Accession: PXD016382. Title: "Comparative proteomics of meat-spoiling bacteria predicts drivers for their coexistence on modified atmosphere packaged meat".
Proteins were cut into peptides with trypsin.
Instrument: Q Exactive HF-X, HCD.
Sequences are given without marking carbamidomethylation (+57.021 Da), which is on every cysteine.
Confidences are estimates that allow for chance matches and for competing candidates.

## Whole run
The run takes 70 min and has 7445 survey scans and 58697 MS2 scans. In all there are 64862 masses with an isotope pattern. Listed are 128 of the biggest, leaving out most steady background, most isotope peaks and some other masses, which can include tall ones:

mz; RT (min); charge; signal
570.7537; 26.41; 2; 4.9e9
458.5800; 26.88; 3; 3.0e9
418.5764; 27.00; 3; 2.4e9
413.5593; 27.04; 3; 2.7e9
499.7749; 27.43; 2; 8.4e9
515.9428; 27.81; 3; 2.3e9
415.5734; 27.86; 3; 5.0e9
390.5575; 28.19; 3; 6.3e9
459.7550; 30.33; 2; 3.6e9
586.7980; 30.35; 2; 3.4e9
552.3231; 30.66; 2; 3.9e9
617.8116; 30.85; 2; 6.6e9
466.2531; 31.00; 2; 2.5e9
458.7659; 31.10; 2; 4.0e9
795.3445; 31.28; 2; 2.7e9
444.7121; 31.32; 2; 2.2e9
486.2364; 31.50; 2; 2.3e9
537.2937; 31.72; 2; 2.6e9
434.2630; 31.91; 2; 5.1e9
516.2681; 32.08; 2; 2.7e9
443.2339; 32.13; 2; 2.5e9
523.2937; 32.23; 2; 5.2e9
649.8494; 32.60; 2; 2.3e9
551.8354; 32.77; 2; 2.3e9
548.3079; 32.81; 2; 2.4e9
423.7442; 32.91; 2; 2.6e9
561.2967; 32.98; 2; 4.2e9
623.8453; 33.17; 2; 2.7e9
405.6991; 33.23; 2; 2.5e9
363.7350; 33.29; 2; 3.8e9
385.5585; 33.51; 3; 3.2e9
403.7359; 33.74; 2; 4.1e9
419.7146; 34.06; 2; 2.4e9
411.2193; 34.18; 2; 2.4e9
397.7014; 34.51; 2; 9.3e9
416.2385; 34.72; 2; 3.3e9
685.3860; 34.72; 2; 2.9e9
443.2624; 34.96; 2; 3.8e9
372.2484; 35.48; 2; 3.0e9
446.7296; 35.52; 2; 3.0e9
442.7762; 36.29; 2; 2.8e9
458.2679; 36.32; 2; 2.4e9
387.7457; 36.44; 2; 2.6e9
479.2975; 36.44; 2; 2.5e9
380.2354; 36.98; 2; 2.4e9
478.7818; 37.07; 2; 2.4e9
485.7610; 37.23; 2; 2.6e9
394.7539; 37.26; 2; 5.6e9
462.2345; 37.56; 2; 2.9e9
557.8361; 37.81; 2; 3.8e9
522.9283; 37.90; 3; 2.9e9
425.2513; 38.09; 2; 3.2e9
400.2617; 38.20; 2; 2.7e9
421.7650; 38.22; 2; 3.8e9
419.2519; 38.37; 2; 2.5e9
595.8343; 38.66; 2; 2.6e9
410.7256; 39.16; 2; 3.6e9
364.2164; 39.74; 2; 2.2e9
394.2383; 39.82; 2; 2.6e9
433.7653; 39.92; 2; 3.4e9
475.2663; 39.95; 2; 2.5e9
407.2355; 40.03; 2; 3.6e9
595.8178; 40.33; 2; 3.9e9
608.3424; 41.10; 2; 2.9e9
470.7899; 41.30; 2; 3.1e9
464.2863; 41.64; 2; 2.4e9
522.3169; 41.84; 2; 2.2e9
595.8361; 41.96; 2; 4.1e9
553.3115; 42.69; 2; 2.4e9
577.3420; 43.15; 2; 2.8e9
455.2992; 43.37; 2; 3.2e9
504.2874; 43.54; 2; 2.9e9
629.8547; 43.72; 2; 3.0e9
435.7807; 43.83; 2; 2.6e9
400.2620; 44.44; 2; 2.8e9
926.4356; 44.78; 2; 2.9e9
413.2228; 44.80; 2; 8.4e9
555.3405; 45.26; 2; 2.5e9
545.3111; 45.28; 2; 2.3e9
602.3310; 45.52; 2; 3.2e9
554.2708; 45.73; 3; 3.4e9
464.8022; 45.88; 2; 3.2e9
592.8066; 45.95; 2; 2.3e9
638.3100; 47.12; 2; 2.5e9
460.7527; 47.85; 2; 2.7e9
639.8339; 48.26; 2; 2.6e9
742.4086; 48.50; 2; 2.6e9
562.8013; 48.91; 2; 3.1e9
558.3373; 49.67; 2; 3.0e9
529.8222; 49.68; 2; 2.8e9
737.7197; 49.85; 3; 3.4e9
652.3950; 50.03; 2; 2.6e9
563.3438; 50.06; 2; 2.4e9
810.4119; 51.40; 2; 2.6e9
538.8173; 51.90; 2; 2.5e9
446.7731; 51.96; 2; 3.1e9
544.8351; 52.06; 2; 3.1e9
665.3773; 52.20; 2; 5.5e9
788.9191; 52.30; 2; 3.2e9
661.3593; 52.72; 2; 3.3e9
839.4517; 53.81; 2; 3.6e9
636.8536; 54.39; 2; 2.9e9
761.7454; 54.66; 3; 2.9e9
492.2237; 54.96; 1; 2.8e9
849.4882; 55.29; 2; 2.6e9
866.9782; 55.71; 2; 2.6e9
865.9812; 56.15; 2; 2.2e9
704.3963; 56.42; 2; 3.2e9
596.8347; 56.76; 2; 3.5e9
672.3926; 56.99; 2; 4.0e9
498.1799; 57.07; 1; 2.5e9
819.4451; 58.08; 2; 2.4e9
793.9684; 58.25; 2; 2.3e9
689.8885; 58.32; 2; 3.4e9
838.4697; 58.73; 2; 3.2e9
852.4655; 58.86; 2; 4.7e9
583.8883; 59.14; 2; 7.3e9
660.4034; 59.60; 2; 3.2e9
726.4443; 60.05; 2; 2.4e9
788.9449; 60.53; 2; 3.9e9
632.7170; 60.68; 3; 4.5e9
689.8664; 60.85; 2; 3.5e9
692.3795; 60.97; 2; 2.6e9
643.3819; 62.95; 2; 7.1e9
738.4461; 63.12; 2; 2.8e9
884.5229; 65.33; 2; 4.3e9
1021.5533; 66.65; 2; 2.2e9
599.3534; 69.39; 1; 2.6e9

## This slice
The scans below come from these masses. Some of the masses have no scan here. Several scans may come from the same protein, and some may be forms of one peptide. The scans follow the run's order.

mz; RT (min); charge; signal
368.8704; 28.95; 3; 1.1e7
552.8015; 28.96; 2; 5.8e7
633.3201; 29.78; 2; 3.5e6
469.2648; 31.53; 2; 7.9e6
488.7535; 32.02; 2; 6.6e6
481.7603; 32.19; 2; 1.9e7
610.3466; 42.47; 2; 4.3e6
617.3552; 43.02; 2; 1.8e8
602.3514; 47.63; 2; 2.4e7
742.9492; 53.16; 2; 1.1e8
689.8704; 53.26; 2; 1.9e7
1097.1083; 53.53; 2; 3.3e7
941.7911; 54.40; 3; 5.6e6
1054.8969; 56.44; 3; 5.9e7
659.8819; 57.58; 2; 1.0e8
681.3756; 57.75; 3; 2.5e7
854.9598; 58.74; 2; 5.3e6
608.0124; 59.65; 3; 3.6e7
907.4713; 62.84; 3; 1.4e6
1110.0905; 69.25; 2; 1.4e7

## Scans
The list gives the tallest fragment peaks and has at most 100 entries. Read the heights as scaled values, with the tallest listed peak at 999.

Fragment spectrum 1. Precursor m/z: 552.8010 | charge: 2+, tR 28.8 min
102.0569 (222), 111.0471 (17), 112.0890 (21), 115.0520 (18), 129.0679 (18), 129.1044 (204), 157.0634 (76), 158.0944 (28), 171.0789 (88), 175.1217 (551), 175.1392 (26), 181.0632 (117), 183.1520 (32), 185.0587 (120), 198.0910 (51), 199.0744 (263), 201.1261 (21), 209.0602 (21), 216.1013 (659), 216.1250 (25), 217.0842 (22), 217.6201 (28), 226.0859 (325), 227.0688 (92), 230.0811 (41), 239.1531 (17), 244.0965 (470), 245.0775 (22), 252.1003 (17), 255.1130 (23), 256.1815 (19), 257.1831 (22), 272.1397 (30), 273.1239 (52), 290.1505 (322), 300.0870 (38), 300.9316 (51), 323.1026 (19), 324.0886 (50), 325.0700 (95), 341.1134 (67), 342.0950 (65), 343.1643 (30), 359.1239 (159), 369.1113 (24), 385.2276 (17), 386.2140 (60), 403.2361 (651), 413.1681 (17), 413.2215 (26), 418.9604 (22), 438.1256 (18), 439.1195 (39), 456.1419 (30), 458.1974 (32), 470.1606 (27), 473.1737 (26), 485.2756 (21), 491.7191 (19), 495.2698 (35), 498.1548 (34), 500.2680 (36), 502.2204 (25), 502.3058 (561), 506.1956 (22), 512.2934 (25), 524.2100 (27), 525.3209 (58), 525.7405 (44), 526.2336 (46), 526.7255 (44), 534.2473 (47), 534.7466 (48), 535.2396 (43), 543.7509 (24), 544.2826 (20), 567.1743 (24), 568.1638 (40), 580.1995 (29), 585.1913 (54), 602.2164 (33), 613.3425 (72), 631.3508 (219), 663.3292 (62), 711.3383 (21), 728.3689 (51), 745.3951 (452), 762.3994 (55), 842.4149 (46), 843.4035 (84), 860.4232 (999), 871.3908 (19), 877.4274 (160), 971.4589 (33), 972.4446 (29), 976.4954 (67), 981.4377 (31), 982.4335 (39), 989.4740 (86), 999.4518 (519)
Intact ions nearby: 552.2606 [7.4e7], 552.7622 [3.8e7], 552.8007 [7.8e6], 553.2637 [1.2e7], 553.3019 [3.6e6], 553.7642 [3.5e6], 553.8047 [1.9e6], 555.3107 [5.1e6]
Candidates, best first:
1. KVDVYNPGGR, probable, 90%
From: Diaminopimelate epimerase (dapF, A0A1D2LWM3)
Peaks accounted for: 112.0890 imm(R-NH3), 158.0944 y1-NH3, 175.1217 y1, 272.1397 y3-NH3, 500.2680 y5, 544.2826 precursor-NH3++, 663.3292 y6, 762.3994 y7, 877.4274 y8, 976.4954 y9
Probable second peptide in the scan: NEDNEVIDR [z=2] - 244.0965 b2, 290.1505 y2, 359.1239 b3, 403.2361 y3, 502.3058 y4, 602.2164 b5, 631.3508 y5, 745.3951 y6, 860.4232 y7

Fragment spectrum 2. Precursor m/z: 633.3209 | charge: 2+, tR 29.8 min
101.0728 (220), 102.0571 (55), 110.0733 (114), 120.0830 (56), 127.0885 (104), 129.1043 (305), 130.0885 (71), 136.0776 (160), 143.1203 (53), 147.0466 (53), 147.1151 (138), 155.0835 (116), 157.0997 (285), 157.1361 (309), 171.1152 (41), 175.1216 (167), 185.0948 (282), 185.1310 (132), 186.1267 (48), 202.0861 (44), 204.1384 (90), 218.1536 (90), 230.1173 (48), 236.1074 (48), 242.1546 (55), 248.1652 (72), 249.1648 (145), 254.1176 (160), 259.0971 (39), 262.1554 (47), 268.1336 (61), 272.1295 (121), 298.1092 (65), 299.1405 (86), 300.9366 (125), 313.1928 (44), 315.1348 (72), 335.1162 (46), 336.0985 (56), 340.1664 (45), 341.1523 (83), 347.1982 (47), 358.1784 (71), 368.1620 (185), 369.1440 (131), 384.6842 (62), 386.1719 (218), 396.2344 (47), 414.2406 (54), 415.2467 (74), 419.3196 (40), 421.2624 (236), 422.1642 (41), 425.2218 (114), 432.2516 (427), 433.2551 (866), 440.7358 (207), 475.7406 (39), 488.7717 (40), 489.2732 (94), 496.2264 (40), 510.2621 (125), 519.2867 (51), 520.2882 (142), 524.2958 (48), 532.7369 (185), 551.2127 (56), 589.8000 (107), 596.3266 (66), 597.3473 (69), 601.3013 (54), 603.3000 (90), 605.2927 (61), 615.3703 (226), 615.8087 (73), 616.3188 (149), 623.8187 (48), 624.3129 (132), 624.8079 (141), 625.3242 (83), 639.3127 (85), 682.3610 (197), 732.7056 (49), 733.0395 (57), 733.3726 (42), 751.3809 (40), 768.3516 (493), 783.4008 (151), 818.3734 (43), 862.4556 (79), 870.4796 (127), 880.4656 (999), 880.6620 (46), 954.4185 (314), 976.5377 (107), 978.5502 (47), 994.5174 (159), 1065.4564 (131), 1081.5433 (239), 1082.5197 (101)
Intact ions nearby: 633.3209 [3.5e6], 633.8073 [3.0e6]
Candidates, best first:
1. SPSNPTGTVYSR, secure, 99%
From: Aminotransferase (aspB, A0A1D2K806)
Peaks accounted for: 136.0776 imm(Y), 157.0997 a2, 175.1216 y1, 185.0948 b2, 254.1176 b3-H2O, 262.1554 y2, 272.1295 b3, 299.1405 PSN internal, 358.1784 a4, 368.1620 b4-H2O, 369.1440 b4-NH3, 386.1719 b4, 425.2218 y3, 440.7358 y8++, 524.2958 y4, 589.8000 y11++, 624.3129 precursor-H2O++, 624.8079 precursor-NH3++, 682.3610 y6, 783.4008 y7, 862.4556 y8-H2O, 880.4656 y8, 994.5174 y9, 1081.5433 y10

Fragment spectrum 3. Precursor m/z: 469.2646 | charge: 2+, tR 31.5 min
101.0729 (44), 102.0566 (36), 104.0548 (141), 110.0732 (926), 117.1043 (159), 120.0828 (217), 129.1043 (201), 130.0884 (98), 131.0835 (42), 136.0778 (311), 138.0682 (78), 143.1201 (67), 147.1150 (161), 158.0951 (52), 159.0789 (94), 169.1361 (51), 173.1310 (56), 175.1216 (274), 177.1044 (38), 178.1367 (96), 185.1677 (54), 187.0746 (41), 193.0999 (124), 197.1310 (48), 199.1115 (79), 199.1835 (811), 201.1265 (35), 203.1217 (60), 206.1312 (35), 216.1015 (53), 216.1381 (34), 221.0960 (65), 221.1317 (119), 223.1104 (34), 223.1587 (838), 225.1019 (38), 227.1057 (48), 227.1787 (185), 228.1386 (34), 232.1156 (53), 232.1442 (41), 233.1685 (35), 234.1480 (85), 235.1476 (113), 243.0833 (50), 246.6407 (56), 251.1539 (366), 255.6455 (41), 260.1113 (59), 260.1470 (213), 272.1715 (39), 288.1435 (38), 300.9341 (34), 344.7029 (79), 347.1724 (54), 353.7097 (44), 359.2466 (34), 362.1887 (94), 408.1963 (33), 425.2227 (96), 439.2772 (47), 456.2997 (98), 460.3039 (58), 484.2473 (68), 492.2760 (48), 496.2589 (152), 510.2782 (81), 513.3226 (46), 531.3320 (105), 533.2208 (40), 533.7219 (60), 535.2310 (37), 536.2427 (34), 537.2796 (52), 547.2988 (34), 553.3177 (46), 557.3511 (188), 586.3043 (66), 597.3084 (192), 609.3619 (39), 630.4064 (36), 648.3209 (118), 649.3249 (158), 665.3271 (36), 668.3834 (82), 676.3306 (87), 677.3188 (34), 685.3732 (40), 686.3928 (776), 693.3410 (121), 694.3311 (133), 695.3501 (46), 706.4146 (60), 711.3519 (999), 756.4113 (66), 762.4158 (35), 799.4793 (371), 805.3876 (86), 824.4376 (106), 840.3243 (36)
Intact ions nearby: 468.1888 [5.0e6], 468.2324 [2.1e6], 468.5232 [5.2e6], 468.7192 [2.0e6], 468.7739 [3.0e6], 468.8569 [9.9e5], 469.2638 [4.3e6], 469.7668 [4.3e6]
Candidates, best first:
1. LINTAYSR, secure, 99%
From: VanZ family protein (CNY62_03220, A0A1D2LPM1)
Peaks accounted for: 136.0778 imm(Y), 158.0951 y1-NH3, 175.1216 y1, 199.1835 a2, 227.1787 b2, 347.1724 y6-H2O++, 408.1963 y3-NH3, 425.2227 y3, 496.2589 y4, 597.3084 y5, 693.3410 y6-H2O, 694.3311 y6-NH3, 711.3519 y6, 824.4376 y7
Probable second peptide in the scan: HIETPLAR [z=2] - 251.1539 b2, 359.2466 y3, 456.2997 y4, 557.3511 y5, 686.3928 y6, 799.4793 y7

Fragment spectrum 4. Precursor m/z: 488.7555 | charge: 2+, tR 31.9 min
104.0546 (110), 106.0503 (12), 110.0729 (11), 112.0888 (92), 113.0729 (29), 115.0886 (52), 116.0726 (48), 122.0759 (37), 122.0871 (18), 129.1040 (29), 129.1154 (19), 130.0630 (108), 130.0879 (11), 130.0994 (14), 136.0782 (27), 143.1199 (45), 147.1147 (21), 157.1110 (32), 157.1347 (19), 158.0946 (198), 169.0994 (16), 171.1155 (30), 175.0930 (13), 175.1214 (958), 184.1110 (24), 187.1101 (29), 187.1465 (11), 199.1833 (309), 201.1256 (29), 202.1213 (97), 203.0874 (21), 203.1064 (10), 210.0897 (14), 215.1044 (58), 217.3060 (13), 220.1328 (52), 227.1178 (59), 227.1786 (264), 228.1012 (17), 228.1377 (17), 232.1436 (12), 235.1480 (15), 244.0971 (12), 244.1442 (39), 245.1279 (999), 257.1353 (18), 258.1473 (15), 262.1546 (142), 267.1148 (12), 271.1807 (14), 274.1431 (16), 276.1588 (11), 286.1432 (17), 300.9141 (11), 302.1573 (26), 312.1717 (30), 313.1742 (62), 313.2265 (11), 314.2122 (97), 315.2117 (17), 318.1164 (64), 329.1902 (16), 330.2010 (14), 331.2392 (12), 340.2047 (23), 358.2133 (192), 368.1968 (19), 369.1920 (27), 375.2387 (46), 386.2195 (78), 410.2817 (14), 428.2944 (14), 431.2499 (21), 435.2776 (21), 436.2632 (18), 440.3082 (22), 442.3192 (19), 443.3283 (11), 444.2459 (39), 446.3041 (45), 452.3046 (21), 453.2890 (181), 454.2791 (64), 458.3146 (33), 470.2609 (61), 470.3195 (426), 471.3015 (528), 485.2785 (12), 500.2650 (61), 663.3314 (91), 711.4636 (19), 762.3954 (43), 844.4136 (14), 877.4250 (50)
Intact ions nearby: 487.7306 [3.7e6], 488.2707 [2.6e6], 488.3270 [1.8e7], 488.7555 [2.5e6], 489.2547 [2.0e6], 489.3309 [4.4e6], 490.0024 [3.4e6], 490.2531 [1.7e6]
Against scan 1, the neutral mass is about 128.09 Da lighter. The peaks in common include that scan's y1, y5, y6, y7 and y8.
Candidates, best first:
1. VDVYNPGGR, secure, 99%
From: Diaminopimelate epimerase (dapF, A0A1D2LWM3)
Peaks accounted for: 112.0888 imm(R-NH3), 129.1154 imm(R), 136.0782 imm(Y), 157.1110 y1-H2O, 158.0946 y1-NH3, 175.1214 y1, 187.1101 a2, 215.1044 b2, 232.1436 y2, 369.1920 y4-NH3, 386.2195 y4, 500.2650 y5, 663.3314 y6, 762.3954 y7, 877.4250 y8

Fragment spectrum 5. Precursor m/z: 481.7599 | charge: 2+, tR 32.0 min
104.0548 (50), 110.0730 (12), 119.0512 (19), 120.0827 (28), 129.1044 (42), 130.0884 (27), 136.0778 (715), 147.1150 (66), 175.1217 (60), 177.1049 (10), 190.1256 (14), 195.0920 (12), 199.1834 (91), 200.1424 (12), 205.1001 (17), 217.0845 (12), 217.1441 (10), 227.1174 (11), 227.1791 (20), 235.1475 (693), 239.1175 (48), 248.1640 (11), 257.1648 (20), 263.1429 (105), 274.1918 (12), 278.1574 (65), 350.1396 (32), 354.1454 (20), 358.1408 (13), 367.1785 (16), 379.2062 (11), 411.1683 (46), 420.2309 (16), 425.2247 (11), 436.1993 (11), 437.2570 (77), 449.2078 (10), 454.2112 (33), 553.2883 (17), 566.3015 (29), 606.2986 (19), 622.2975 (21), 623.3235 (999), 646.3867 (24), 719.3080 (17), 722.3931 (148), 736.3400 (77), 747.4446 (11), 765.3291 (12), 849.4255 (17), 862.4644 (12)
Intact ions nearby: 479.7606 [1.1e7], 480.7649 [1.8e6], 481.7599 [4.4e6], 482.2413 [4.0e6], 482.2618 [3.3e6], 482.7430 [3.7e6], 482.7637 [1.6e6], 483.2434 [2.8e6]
Candidates, best first:
1. LLNGGEMTK, probable, 90%
From: Diaminopimelate epimerase (dapF, A0A1D2LWM3)
Peaks accounted for: 104.0548 imm(M), 129.1044 y1-H2O, 130.0884 y1-NH3, 147.1150 y1, 199.1834 a2, 227.1791 b2, 248.1640 y2, 379.2062 y3, 437.2570 b5-H2O, 566.3015 b6-H2O, 622.2975 y6, 719.3080 y7-NH3, 736.3400 y7, 849.4255 y8

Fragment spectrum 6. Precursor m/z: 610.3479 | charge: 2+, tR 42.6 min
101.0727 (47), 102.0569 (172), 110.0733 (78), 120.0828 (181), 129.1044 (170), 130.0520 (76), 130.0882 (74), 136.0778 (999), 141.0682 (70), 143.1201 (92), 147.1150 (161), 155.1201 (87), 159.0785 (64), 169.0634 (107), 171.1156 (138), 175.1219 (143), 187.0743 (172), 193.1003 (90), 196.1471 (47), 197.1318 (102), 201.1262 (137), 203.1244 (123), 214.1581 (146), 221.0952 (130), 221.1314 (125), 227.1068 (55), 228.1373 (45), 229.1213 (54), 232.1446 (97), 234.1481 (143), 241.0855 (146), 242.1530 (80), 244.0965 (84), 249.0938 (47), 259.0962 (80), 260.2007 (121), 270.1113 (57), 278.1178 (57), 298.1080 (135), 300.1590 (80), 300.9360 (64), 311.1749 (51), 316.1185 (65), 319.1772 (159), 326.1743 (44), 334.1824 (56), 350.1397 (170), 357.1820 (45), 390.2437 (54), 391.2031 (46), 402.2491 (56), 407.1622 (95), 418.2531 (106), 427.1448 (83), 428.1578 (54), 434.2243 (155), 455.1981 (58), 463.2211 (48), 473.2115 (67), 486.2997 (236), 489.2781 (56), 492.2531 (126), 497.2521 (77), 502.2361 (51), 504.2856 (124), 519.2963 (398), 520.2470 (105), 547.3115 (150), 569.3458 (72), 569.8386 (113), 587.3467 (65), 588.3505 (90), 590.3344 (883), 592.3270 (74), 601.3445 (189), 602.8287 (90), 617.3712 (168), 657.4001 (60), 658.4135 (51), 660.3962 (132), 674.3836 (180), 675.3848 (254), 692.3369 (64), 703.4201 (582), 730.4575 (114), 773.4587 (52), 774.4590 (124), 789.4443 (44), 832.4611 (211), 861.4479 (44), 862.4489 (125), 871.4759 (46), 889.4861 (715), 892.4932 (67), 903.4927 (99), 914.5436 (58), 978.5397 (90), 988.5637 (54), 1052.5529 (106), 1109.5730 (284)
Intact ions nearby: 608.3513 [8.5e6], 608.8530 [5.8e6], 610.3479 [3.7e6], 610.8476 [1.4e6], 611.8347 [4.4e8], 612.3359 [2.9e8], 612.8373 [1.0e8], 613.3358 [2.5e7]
Candidates, best first:
1. QLTM[Oxidation]IINGVSK, probable, 90%
From: Aminotransferase (aspB, A0A1D2K806)
Peaks accounted for: 101.0727 a1, 129.1044 y1-H2O, 130.0882 y1-NH3, 147.1150 y1, 214.1581 a2, 234.1481 y2, 242.1530 b2, 326.1743 b3-NH3, 390.2437 y4, 473.2115 b4-NH3, 504.2856 y5, 601.3445 precursor-H2O++, 617.3712 y6, 730.4575 y7, 914.5436 y9-CH4SO, 978.5397 y9

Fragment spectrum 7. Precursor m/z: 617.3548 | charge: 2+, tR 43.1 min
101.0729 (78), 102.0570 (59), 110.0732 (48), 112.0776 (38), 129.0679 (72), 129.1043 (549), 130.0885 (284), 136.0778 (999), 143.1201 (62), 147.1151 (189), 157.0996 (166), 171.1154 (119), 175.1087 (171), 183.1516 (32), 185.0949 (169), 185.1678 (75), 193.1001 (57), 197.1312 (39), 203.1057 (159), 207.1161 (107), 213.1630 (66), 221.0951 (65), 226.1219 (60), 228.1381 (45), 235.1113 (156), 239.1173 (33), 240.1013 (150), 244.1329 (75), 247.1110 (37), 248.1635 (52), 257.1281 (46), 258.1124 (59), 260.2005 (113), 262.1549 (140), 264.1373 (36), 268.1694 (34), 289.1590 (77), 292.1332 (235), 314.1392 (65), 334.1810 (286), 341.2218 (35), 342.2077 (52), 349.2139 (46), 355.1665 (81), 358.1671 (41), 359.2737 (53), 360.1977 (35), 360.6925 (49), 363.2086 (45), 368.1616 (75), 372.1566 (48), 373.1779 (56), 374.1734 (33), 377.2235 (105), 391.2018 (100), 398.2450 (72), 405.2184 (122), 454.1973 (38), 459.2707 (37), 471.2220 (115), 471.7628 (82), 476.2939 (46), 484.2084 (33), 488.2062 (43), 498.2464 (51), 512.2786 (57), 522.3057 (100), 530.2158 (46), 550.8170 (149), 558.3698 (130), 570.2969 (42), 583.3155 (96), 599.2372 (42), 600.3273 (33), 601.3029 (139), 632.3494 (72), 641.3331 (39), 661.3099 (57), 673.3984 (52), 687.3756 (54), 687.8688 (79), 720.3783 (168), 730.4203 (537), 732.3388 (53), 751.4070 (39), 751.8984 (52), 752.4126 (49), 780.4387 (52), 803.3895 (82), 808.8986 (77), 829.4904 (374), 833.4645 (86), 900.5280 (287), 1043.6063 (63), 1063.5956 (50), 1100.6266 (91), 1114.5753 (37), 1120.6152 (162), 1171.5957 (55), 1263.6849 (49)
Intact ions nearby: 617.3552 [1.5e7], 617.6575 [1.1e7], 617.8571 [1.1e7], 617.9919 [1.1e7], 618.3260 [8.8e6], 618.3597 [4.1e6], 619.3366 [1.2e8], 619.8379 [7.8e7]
Candidates, best first:
1. IGYAVGDAQVIK, secure, 99%
From: Aminotransferase (aspB, A0A1D2K806)
Peaks accounted for: 101.0729 imm(Q), 129.1043 y1-H2O, 130.0885 y1-NH3, 136.0778 imm(Y), 143.1201 a2, 147.1151 y1, 171.1154 b2, 228.1381 AVG internal, 260.2005 y2, 292.1332 GYA internal, 334.1810 b3, 341.2218 QVI internal, 359.2737 y3, 372.1566 GDAQ internal, 377.2235 a4, 391.2018 GYAV internal, 405.2184 b4, 558.3698 y5, 673.3984 y6, 730.4203 y7, 829.4904 y8, 900.5280 y9, 1063.5956 y10, 1120.6152 y11

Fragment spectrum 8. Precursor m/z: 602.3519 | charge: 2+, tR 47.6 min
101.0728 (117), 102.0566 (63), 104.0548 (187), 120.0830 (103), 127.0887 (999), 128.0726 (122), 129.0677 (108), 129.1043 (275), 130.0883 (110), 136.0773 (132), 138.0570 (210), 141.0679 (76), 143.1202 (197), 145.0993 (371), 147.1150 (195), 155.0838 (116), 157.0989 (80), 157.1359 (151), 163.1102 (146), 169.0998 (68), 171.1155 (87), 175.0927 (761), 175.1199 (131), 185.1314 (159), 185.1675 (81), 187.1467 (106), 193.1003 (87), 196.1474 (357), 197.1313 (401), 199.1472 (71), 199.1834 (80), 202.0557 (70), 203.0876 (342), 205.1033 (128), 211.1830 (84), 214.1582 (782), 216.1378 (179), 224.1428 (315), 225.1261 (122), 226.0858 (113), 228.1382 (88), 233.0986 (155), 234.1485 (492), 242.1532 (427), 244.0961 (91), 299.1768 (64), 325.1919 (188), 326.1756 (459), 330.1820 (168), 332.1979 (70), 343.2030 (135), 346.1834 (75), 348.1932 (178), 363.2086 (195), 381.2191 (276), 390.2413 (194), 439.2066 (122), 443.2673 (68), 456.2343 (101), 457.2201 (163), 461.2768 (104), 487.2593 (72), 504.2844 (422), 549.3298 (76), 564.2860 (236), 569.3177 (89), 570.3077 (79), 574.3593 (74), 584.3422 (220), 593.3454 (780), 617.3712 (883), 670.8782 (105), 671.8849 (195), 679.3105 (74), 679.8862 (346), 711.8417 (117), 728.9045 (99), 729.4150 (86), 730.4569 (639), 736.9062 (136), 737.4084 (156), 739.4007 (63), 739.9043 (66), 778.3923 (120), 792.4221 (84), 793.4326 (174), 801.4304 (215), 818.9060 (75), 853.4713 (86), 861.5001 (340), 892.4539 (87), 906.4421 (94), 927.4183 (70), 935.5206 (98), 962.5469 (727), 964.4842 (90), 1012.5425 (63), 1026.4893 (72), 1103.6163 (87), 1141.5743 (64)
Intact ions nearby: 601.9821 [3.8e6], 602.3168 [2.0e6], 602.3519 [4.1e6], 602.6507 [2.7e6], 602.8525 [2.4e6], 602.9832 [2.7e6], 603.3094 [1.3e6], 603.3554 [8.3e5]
Against scan 6, the neutral mass is about 15.99 Da lighter. Shared peaks include that scan's b2, y1, y2, y4, y5, y6 and y7. Moved by the same mass: that scan's y9 to 962.5469.
Candidates, best first:
1. QLTMIINGVSK, secure, 99%
From: Aminotransferase (aspB, A0A1D2K806)
Peaks accounted for: 101.0728 a1, 104.0548 imm(M), 129.1043 y1-H2O, 130.0883 y1-NH3, 147.1150 y1, 157.0989 GV internal, 205.1033 TM-CO internal, 214.1582 a2, 216.1378 y2-H2O, 224.1428 b2-H2O, 225.1261 b2-NH3, 228.1382 IN internal, 233.0986 TM internal, 234.1485 y2, 242.1532 b2, 325.1919 b3-H2O, 326.1756 b3-NH3, 343.2030 b3, 346.1834 LTM internal, 390.2413 y4, 456.2343 b4-H2O, 457.2201 b4-NH3, 487.2593 y5-NH3, 504.2844 y5, 569.3177 b5-H2O, 570.3077 b5-NH3, 593.3454 precursor-H2O++, 617.3712 y6, 730.4569 y7, 853.4713 b8-H2O, 861.5001 y8, 962.5469 y9

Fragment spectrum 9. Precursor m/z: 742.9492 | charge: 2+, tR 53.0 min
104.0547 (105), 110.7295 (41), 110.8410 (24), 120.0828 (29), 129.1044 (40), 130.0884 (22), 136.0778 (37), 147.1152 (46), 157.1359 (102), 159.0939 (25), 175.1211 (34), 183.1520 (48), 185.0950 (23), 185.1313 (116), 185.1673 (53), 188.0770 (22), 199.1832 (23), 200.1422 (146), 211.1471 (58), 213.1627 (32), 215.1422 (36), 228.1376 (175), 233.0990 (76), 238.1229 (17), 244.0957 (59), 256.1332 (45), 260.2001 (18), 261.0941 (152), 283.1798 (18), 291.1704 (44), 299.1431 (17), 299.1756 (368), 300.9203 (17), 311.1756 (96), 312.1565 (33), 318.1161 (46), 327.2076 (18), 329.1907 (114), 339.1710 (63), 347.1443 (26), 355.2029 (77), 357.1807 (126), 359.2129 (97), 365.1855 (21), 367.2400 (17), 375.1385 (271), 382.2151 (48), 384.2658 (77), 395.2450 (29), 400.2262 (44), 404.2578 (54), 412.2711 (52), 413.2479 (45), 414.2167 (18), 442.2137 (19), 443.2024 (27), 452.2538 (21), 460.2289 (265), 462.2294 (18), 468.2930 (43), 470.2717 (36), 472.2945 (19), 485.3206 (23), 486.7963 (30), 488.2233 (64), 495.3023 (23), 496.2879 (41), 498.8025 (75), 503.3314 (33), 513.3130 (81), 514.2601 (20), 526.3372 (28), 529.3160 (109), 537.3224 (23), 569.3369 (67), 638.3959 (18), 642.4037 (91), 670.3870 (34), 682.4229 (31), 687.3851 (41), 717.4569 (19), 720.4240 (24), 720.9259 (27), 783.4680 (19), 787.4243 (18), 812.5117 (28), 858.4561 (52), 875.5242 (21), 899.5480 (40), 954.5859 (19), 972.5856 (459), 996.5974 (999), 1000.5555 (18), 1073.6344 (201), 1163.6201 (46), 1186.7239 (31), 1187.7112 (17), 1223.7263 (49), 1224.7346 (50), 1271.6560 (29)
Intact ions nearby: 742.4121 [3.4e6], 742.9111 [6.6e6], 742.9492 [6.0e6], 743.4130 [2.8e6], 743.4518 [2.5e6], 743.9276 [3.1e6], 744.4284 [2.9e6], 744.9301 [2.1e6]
Candidates, best first:
1. ALNITPSATLVISGK, secure, 99%
From: Aminotransferase (aspB, A0A1D2K806)
Peaks accounted for: 129.1044 y1-H2O, 130.0884 y1-NH3, 147.1152 y1, 157.1359 a2, 185.1313 b2, 238.1229 PSA-H2O internal, 256.1332 PSA internal, 291.1704 y3, 299.1756 b3, 357.1807 TPSA internal, 404.2578 y4, 485.3206 y5-H2O, 486.7963 y10++, 495.3023 b5-H2O, 496.2879 b5-NH3, 503.3314 y5, 513.3130 b5, 537.3224 y11++, 569.3369 PSATLV internal, 717.4569 y7, 875.5242 y9, 954.5859 y10-H2O, 972.5856 y10, 1073.6344 y11, 1186.7239 y12

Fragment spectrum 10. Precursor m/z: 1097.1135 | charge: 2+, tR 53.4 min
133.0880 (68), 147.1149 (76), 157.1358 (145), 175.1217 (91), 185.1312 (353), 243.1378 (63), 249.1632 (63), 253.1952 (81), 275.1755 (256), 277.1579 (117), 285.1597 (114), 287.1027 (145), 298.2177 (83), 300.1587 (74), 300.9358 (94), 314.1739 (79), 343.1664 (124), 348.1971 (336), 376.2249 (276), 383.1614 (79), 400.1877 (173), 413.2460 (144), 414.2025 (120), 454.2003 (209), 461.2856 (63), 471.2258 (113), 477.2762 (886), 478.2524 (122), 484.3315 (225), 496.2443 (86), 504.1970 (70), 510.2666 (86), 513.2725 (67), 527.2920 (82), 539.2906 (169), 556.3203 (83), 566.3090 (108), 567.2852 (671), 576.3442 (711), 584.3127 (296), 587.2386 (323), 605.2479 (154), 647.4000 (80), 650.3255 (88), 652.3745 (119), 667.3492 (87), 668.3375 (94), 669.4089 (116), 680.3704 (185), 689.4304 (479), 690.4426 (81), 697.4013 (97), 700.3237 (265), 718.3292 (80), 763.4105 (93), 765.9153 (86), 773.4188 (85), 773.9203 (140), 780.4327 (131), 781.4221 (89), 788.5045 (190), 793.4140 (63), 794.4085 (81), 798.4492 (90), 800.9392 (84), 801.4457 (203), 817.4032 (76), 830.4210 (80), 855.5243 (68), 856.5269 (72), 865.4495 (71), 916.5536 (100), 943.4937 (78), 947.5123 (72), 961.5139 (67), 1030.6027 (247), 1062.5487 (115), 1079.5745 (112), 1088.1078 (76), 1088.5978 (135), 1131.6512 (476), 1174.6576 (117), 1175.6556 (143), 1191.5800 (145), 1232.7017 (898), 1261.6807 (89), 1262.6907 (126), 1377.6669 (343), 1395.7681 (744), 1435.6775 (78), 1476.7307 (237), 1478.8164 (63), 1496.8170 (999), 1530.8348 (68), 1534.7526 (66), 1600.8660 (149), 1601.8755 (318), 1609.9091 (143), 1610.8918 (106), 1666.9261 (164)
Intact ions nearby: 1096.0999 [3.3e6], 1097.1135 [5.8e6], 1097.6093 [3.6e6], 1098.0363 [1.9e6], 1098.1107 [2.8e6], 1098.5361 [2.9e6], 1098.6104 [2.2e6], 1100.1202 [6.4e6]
Candidates, best first:
1. LAIDNGLTYTTNQVIVTTGAK, secure, 99%
From: Aminotransferase (aspB, A0A1D2K806)
Peaks accounted for: 147.1149 y1, 157.1358 a2, 185.1312 b2, 275.1755 y3, 285.1597 NGL internal, 287.1027 DNG internal, 298.2177 b3, 300.1587 AID internal, 343.1664 IDN internal, 376.2249 y4, 400.1877 IDNG internal, 413.2460 b4, 414.2025 AIDN internal, 477.2762 y5, 510.2666 b5-NH3, 527.2920 b5, 556.3203 a6, 567.2852 b6-NH3, 576.3442 y6, 584.3127 b6, 680.3704 b7-NH3, 689.4304 y7, 697.4013 b7, 780.4327 b8-H2O, 781.4221 b8-NH3, 788.5045 y8, 798.4492 b8, 916.5536 y9, 943.4937 b9-H2O, 961.5139 b9, 1030.6027 y10, 1088.1078 precursor-H2O++, 1088.5978 precursor-NH3++, 1131.6512 y11, 1232.7017 y12, 1395.7681 y13, 1478.8164 y14-H2O, 1496.8170 y14, 1609.9091 y15, 1666.9261 y16

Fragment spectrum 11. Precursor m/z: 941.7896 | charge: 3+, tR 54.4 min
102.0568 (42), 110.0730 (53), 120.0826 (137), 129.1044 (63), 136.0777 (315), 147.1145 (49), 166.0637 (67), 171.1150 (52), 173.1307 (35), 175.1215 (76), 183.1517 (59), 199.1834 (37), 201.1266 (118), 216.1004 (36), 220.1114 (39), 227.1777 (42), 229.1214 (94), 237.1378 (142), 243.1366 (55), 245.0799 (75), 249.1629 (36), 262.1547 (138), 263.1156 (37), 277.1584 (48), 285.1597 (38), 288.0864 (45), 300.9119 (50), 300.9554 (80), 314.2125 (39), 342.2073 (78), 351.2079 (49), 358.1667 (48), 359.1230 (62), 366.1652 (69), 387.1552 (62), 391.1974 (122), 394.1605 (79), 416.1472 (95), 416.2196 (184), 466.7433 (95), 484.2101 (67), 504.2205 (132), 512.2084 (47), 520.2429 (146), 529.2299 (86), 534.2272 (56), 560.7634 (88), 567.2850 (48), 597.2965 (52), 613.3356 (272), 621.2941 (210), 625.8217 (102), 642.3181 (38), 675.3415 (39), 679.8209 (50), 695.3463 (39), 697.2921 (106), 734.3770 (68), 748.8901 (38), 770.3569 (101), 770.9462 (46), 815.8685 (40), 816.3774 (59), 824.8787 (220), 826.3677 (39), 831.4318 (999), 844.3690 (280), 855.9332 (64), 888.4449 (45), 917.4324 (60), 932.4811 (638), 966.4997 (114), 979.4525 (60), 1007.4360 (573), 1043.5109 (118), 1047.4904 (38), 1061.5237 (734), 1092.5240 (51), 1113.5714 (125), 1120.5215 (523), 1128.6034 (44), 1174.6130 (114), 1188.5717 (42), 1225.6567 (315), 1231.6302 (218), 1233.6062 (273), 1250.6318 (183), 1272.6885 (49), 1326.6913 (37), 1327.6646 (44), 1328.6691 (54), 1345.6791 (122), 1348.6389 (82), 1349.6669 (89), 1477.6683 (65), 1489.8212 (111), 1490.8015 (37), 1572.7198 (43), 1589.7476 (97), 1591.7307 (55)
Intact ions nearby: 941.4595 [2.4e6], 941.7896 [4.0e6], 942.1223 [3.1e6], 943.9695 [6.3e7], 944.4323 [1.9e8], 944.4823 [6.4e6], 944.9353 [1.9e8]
Candidates, best first:
1. VHGSSNDFYIIDENGLETPLTEESR picked at isotope +1, secure, 99%
From: Diaminopimelate epimerase (dapF, A0A1D2LWM3)
Peaks accounted for: 102.0568 imm(E), 110.0730 imm(H), 120.0826 imm(F), 136.0777 imm(Y), 171.1150 GL internal, 175.1215 y1, 199.1834 II-CO internal, 201.1266 ID-CO internal, 227.1777 II internal, 229.1214 ID internal, 237.1378 b2, 243.1366 LE internal, 245.0799 DE internal, 249.1629 YI-CO internal, 262.1547 y2, 277.1584 YI internal, 285.1597 NGL internal, 342.2073 IID internal, 358.1667 IDE internal, 359.1230 DEN internal, 391.1974 y3, 416.1472 DENG internal, 416.2196 y7++, 466.7433 y8++, 504.2205 b9++, 520.2429 y4, 560.7634 b10++, 621.2941 y5, 734.3770 y6, 815.8685 b15-H2O++, 816.3774 a8, 824.8787 b15++, 831.4318 y7, 844.3690 b8, 932.4811 y8, 1007.4360 b9, 1043.5109 y9-H2O, 1061.5237 y9, 1092.5240 b20-H2O++, 1120.5215 b10, 1174.6130 y10, 1231.6302 y11, 1233.6062 b11, 1327.6646 y12-H2O, 1328.6691 y12-H2O isotope, 1345.6791 y12, 1348.6389 b12, 1477.6683 b13, 1572.7198 y14-NH3, 1589.7476 y14, 1591.7307 b14

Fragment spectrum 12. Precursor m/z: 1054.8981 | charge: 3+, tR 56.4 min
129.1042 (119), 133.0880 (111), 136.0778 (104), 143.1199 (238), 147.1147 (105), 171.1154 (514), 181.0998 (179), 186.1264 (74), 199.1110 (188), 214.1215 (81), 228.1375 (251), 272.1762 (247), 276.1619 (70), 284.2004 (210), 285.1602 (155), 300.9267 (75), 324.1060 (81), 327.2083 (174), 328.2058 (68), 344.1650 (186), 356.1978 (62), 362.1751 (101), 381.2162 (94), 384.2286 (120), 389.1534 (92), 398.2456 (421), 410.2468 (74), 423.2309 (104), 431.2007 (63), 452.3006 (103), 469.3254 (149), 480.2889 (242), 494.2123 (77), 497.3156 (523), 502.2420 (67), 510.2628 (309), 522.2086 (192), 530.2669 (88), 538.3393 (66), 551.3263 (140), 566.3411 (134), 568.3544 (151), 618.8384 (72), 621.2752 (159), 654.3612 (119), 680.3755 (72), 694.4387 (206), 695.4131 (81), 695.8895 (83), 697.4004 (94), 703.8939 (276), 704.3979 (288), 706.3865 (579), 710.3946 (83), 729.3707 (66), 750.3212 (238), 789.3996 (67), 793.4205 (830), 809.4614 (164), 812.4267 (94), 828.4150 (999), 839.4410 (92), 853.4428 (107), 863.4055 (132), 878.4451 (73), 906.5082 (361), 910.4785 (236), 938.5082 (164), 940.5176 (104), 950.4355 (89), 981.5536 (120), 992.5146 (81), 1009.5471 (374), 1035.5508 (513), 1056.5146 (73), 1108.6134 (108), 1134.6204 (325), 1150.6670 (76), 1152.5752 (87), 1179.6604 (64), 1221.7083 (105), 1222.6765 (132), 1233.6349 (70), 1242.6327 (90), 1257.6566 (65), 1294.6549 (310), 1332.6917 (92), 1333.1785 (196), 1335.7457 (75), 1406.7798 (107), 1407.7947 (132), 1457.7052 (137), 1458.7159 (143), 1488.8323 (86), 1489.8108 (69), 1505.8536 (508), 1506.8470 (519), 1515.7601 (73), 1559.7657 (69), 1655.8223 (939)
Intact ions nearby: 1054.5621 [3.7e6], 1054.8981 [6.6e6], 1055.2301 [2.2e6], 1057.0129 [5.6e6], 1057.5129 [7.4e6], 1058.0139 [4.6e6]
Candidates, best first:
1. AVLNVAEDKPLAQGVPTYCVEISPVSFEK picked at isotope +2, secure, 99%
From: Diaminopimelate epimerase (dapF, A0A1D2LWM3)
Peaks accounted for: 129.1042 y1-H2O, 136.0778 imm(Y), 143.1199 a2, 147.1147 y1, 171.1154 b2, 181.0998 PT-H2O internal, 186.1264 NV-CO internal, 199.1110 PT internal, 214.1215 NV internal, 228.1375 LN internal, 276.1619 y2, 284.2004 b3, 285.1602 NVA internal, 324.1060 YC internal, 327.2083 VLN internal, 344.1650 PTY-H2O internal, 356.1978 AQGV internal, 362.1751 PTY internal, 381.2162 b4-NH3, 389.1534 CVE internal, 398.2456 b4, 410.2468 PLAQ internal, 423.2309 y3, 480.2889 b5-NH3, 497.3156 b5, 502.2420 CVEI internal, 510.2628 y4, 522.2086 PTYC internal, 551.3263 b6-NH3, 566.3411 PLAQGV internal, 568.3544 b6, 621.2752 PTYCV internal, 680.3755 b7-NH3, 697.4004 b7, 703.8939 b14++, 704.3979 b14++ isotope, 706.3865 y6, 750.3212 PTYCVE internal, 793.4205 y7, 812.4267 b8, 828.4150 y14++, 906.5082 y8, 940.5176 b9, 1035.5508 y9, 1134.6204 y10, 1150.6670 b11, 1221.7083 b12, 1294.6549 y11, 1332.6917 y24++, 1406.7798 b14, 1407.7947 b14 isotope, 1488.8323 b15-NH3, 1505.8536 b15, 1506.8470 b15 isotope, 1655.8223 y14

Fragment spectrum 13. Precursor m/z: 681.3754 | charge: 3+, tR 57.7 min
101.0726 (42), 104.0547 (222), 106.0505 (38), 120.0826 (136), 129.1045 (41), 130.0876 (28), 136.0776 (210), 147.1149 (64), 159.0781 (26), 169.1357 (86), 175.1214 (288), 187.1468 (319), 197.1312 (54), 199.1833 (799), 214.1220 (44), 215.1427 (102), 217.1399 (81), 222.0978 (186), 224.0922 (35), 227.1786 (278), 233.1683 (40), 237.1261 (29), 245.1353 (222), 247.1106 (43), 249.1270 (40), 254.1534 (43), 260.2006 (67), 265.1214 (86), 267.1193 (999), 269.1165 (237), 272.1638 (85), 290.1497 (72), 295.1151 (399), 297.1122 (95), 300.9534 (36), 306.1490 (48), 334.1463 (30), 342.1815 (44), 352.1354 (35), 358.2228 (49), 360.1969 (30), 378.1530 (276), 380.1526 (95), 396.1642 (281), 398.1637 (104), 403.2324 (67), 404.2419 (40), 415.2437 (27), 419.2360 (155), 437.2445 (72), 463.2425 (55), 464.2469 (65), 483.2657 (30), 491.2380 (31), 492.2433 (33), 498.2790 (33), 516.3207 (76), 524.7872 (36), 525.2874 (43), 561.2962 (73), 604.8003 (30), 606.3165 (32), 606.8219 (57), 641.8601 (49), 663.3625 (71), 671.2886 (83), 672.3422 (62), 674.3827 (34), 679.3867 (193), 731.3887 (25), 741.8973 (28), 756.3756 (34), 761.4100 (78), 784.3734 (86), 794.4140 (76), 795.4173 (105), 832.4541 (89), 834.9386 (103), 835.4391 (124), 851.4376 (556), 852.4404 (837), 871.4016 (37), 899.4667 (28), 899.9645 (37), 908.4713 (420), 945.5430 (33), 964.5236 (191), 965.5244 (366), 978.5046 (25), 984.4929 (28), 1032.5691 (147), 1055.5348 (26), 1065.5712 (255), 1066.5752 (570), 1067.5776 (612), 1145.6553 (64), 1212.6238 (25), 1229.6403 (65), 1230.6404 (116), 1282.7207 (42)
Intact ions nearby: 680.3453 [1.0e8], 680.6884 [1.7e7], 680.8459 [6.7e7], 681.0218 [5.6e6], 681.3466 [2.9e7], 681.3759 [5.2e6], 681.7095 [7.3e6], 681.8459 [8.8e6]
Candidates, best first:
1. LIFGEAEHISIASLGDEIK, secure, 99%
From: Aminotransferase (aspB, A0A1D2K806)
Peaks accounted for: 120.0826 imm(F), 129.1045 y1-H2O, 130.0876 y1-NH3, 147.1149 y1, 199.1833 a2, 227.1786 b2, 260.2006 y2, 561.2962 y5, 641.8601 y12++, 674.3827 y6, 741.8973 y14++, 761.4100 y7, 832.4541 y8, 834.9386 y16++, 835.4391 y16++ isotope, 899.4667 y17-H2O++, 899.9645 y17-NH3++, 908.4713 y17++, 945.5430 y9, 1032.5691 y10, 1145.6553 y11, 1282.7207 y12

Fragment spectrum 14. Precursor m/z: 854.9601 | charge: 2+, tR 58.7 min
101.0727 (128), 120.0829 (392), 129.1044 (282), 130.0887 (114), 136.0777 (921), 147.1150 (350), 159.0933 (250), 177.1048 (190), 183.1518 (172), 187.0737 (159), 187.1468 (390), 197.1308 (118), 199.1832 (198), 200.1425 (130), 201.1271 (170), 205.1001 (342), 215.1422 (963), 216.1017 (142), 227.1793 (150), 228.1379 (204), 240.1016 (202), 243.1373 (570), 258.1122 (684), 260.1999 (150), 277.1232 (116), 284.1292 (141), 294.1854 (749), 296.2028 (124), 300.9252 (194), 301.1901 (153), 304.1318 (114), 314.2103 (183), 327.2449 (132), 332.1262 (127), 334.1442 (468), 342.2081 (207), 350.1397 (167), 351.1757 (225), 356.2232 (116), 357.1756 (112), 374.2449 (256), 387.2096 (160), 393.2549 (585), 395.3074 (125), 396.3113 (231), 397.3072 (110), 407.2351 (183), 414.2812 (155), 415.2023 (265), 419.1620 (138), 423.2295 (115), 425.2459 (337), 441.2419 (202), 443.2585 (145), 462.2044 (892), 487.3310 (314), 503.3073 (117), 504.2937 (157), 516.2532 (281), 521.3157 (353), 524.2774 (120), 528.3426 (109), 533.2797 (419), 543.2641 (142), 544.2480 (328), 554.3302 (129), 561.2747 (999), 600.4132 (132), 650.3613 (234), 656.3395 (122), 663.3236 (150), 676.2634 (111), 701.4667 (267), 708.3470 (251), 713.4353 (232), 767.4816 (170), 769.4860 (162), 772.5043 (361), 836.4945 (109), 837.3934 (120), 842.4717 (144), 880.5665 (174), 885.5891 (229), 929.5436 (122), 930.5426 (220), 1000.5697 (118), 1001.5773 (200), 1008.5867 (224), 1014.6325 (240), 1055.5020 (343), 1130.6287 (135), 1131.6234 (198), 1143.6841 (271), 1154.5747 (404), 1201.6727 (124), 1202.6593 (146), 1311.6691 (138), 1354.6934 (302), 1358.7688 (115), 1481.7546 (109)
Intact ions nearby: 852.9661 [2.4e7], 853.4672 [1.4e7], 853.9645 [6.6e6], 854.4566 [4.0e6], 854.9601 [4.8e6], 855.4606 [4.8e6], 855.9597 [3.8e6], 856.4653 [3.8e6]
Candidates, best first:
1. EGYSQEELATILNLK picked at isotope +1, secure, 99%
From: Putative HTH-type transcriptional regulator (BTBSAS_60082, A0A1D2KEV7)
Peaks accounted for: 101.0727 imm(Q), 129.1044 y1-H2O, 130.0887 y1-NH3, 136.0777 imm(Y), 147.1150 y1, 187.0737 b2, 260.1999 y2, 332.1262 b3-H2O, 350.1397 b3, 374.2449 y3, 419.1620 b4-H2O, 487.3310 y4, 600.4132 y5, 676.2634 b6-H2O, 701.4667 y6, 772.5043 y7, 885.5891 y8, 1014.6325 y9, 1143.6841 y10, 1358.7688 y12

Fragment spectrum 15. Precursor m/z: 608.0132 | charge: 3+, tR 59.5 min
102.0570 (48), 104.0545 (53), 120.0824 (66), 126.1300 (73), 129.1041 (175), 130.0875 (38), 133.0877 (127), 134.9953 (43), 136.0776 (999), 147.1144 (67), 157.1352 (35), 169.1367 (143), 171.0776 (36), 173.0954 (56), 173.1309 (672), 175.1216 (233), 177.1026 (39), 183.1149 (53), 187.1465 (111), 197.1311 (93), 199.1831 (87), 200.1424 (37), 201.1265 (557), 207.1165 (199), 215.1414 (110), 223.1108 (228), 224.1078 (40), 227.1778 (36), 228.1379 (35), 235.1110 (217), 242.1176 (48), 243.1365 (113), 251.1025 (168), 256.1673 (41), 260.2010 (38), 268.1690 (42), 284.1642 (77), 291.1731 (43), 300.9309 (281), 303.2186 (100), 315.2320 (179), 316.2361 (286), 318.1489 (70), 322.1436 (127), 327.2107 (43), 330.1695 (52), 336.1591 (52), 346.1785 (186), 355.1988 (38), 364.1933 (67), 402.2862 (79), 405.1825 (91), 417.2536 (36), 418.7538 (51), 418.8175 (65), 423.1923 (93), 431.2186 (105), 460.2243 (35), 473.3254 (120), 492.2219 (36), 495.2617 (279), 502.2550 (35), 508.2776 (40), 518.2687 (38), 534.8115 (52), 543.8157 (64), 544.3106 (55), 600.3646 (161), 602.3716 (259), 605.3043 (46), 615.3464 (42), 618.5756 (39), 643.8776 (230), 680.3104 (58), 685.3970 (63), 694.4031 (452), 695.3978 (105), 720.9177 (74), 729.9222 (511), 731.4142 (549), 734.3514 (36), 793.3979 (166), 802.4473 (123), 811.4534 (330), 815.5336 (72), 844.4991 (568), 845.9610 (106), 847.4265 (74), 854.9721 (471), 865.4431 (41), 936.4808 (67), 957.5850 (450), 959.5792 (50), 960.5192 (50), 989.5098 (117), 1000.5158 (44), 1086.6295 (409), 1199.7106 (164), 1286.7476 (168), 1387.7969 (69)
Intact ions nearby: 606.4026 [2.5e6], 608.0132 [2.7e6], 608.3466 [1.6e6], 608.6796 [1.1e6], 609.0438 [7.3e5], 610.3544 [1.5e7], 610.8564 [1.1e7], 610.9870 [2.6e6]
Candidates, best first:
1. ISYATSLELLEEAVKR, secure, 99%
From: Aminotransferase (aspB, A0A1D2K806)
Peaks accounted for: 102.0570 imm(E), 136.0776 imm(Y), 173.0954 AT internal, 173.1309 a2, 175.1216 y1, 183.1149 b2-H2O, 199.1831 LL-CO internal, 201.1265 b2, 207.1165 YA-CO internal, 215.1414 LE-CO internal, 227.1778 LL internal, 235.1110 YA internal, 243.1365 LE internal, 303.2186 y2, 318.1489 YAT-H2O internal, 322.1436 SYA internal, 330.1695 SLE internal, 336.1591 YAT internal, 346.1785 b3-H2O, 364.1933 b3, 402.2862 y3, 423.1923 SYAT internal, 431.2186 TSLE internal, 473.3254 y4, 518.2687 b5-H2O, 534.8115 y9-H2O++, 543.8157 y9++, 600.3646 y10++, 602.3716 y5, 605.3043 b6-H2O, 643.8776 y11++, 685.3970 y12-H2O++, 694.4031 y12++, 720.9177 y13-H2O++, 729.9222 y13++, 731.4142 y6, 802.4473 y14-H2O++, 811.4534 y14++, 844.4991 y7, 845.9610 y15-H2O++, 847.4265 b8-H2O, 854.9721 y15++, 865.4431 b8, 957.5850 y8, 960.5192 b9-H2O, 1086.6295 y9, 1199.7106 y10, 1286.7476 y11, 1387.7969 y12

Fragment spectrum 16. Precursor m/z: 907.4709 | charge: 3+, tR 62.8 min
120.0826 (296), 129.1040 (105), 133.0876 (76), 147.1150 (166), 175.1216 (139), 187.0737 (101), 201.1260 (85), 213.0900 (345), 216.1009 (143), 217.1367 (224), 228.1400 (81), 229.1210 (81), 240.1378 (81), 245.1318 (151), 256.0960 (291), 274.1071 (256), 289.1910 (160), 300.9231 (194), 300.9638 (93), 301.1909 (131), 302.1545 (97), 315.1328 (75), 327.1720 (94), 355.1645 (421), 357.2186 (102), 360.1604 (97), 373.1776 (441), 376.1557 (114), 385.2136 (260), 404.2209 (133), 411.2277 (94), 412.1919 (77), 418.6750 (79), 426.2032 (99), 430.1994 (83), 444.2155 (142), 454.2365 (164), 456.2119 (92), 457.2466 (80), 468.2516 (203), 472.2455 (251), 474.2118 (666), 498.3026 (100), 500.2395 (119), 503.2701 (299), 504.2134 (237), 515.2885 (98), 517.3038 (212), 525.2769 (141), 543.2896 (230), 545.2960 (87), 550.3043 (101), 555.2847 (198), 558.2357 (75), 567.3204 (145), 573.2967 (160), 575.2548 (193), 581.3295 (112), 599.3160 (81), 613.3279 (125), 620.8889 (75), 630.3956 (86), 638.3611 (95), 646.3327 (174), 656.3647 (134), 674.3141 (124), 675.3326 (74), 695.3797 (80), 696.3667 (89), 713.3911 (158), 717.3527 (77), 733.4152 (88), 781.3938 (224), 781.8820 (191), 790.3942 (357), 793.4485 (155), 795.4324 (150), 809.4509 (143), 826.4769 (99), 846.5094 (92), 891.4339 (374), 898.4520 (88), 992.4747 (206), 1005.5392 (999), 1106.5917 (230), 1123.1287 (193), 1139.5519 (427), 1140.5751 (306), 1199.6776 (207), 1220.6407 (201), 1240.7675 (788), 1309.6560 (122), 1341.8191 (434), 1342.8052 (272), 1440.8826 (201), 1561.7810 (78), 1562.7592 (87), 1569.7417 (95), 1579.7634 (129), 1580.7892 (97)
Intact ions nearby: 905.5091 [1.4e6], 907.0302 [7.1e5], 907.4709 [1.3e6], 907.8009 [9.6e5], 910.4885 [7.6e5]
Candidates, best first:
1. ASGIDVIGLGAGEPDFNTPDYILDAAK picked at isotope +1, secure, 99%
From: Aminotransferase (aspB, A0A1D2K806)
Peaks accounted for: 120.0826 imm(F), 129.1040 y1-H2O, 147.1150 y1, 201.1260 y2-NH3, 216.1009 b3, 289.1910 y3, 315.1328 GAGE internal, 355.1645 AGEP internal, 360.1604 PDF internal, 373.1776 SGID internal, 376.1557 PDY internal, 385.2136 GIDV internal, 404.2209 y4, 426.2032 b5-H2O, 444.2155 b5, 503.2701 y9++, 515.2885 a6, 517.3038 y5, 525.2769 b6-H2O, 543.2896 b6, 575.2548 PDFNT internal, 630.3956 y6, 638.3611 b7-H2O, 656.3647 b7, 695.3797 b8-H2O, 713.3911 b8, 717.3527 PDYILD internal, 781.3938 y14-H2O++, 781.8820 y14-NH3++, 790.3942 y14++, 793.4485 y7, 826.4769 b9, 1005.5392 y9, 1106.5917 y10, 1220.6407 y11, 1561.7810 y14-H2O, 1562.7592 y14-NH3, 1579.7634 y14

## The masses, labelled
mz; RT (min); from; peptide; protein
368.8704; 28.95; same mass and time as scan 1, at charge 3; KVDVYNPGGR; dapF
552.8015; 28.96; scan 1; KVDVYNPGGR; dapF
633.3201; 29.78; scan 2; SPSNPTGTVYSR; aspB
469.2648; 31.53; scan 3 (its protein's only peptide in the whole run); LINTAYSR; VanZ family protein (A0A1D2LPM1) (rests on one peptide)
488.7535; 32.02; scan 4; VDVYNPGGR; dapF
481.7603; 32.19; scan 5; LLNGGEMTK; dapF
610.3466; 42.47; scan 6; QLTM[Oxidation]IINGVSK; aspB
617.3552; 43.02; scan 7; IGYAVGDAQVIK; aspB
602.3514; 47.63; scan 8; QLTMIINGVSK; aspB
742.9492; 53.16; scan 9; ALNITPSATLVISGK; aspB
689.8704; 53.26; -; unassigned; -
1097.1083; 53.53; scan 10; LAIDNGLTYTTNQVIVTTGAK; aspB
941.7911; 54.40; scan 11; VHGSSNDFYIIDENGLETPLTEESR picked at isotope +1; dapF
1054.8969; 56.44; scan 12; AVLNVAEDKPLAQGVPTYCVEISPVSFEK picked at isotope +2; dapF
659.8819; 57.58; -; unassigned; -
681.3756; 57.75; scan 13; LIFGEAEHISIASLGDEIK; aspB
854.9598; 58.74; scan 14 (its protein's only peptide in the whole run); EGYSQEELATILNLK picked at isotope +1; Putative HTH-type transcriptional regulator (A0A1D2KEV7) (rests on one peptide)
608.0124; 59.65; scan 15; ISYATSLELLEEAVKR; aspB
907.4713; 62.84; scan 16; ASGIDVIGLGAGEPDFNTPDYILDAAK picked at isotope +1; aspB
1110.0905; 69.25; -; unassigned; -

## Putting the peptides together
- Scans 1, 4, 5, 11 and 12: 5 peptides of Diaminopimelate epimerase (dapF, A0A1D2LWM3). These scans cover residues 8-32, 105-133 and 240-258 of its 326 residues.
- Scans 2, 6, 7, 8, 9, 10, 13, 15 and 16: 8 peptides of Aminotransferase (aspB, A0A1D2K806). These scans cover residues 9-23, 29-55, 82-102, 173-184, 210-239, 248-259 and 371-386 of its 396 residues.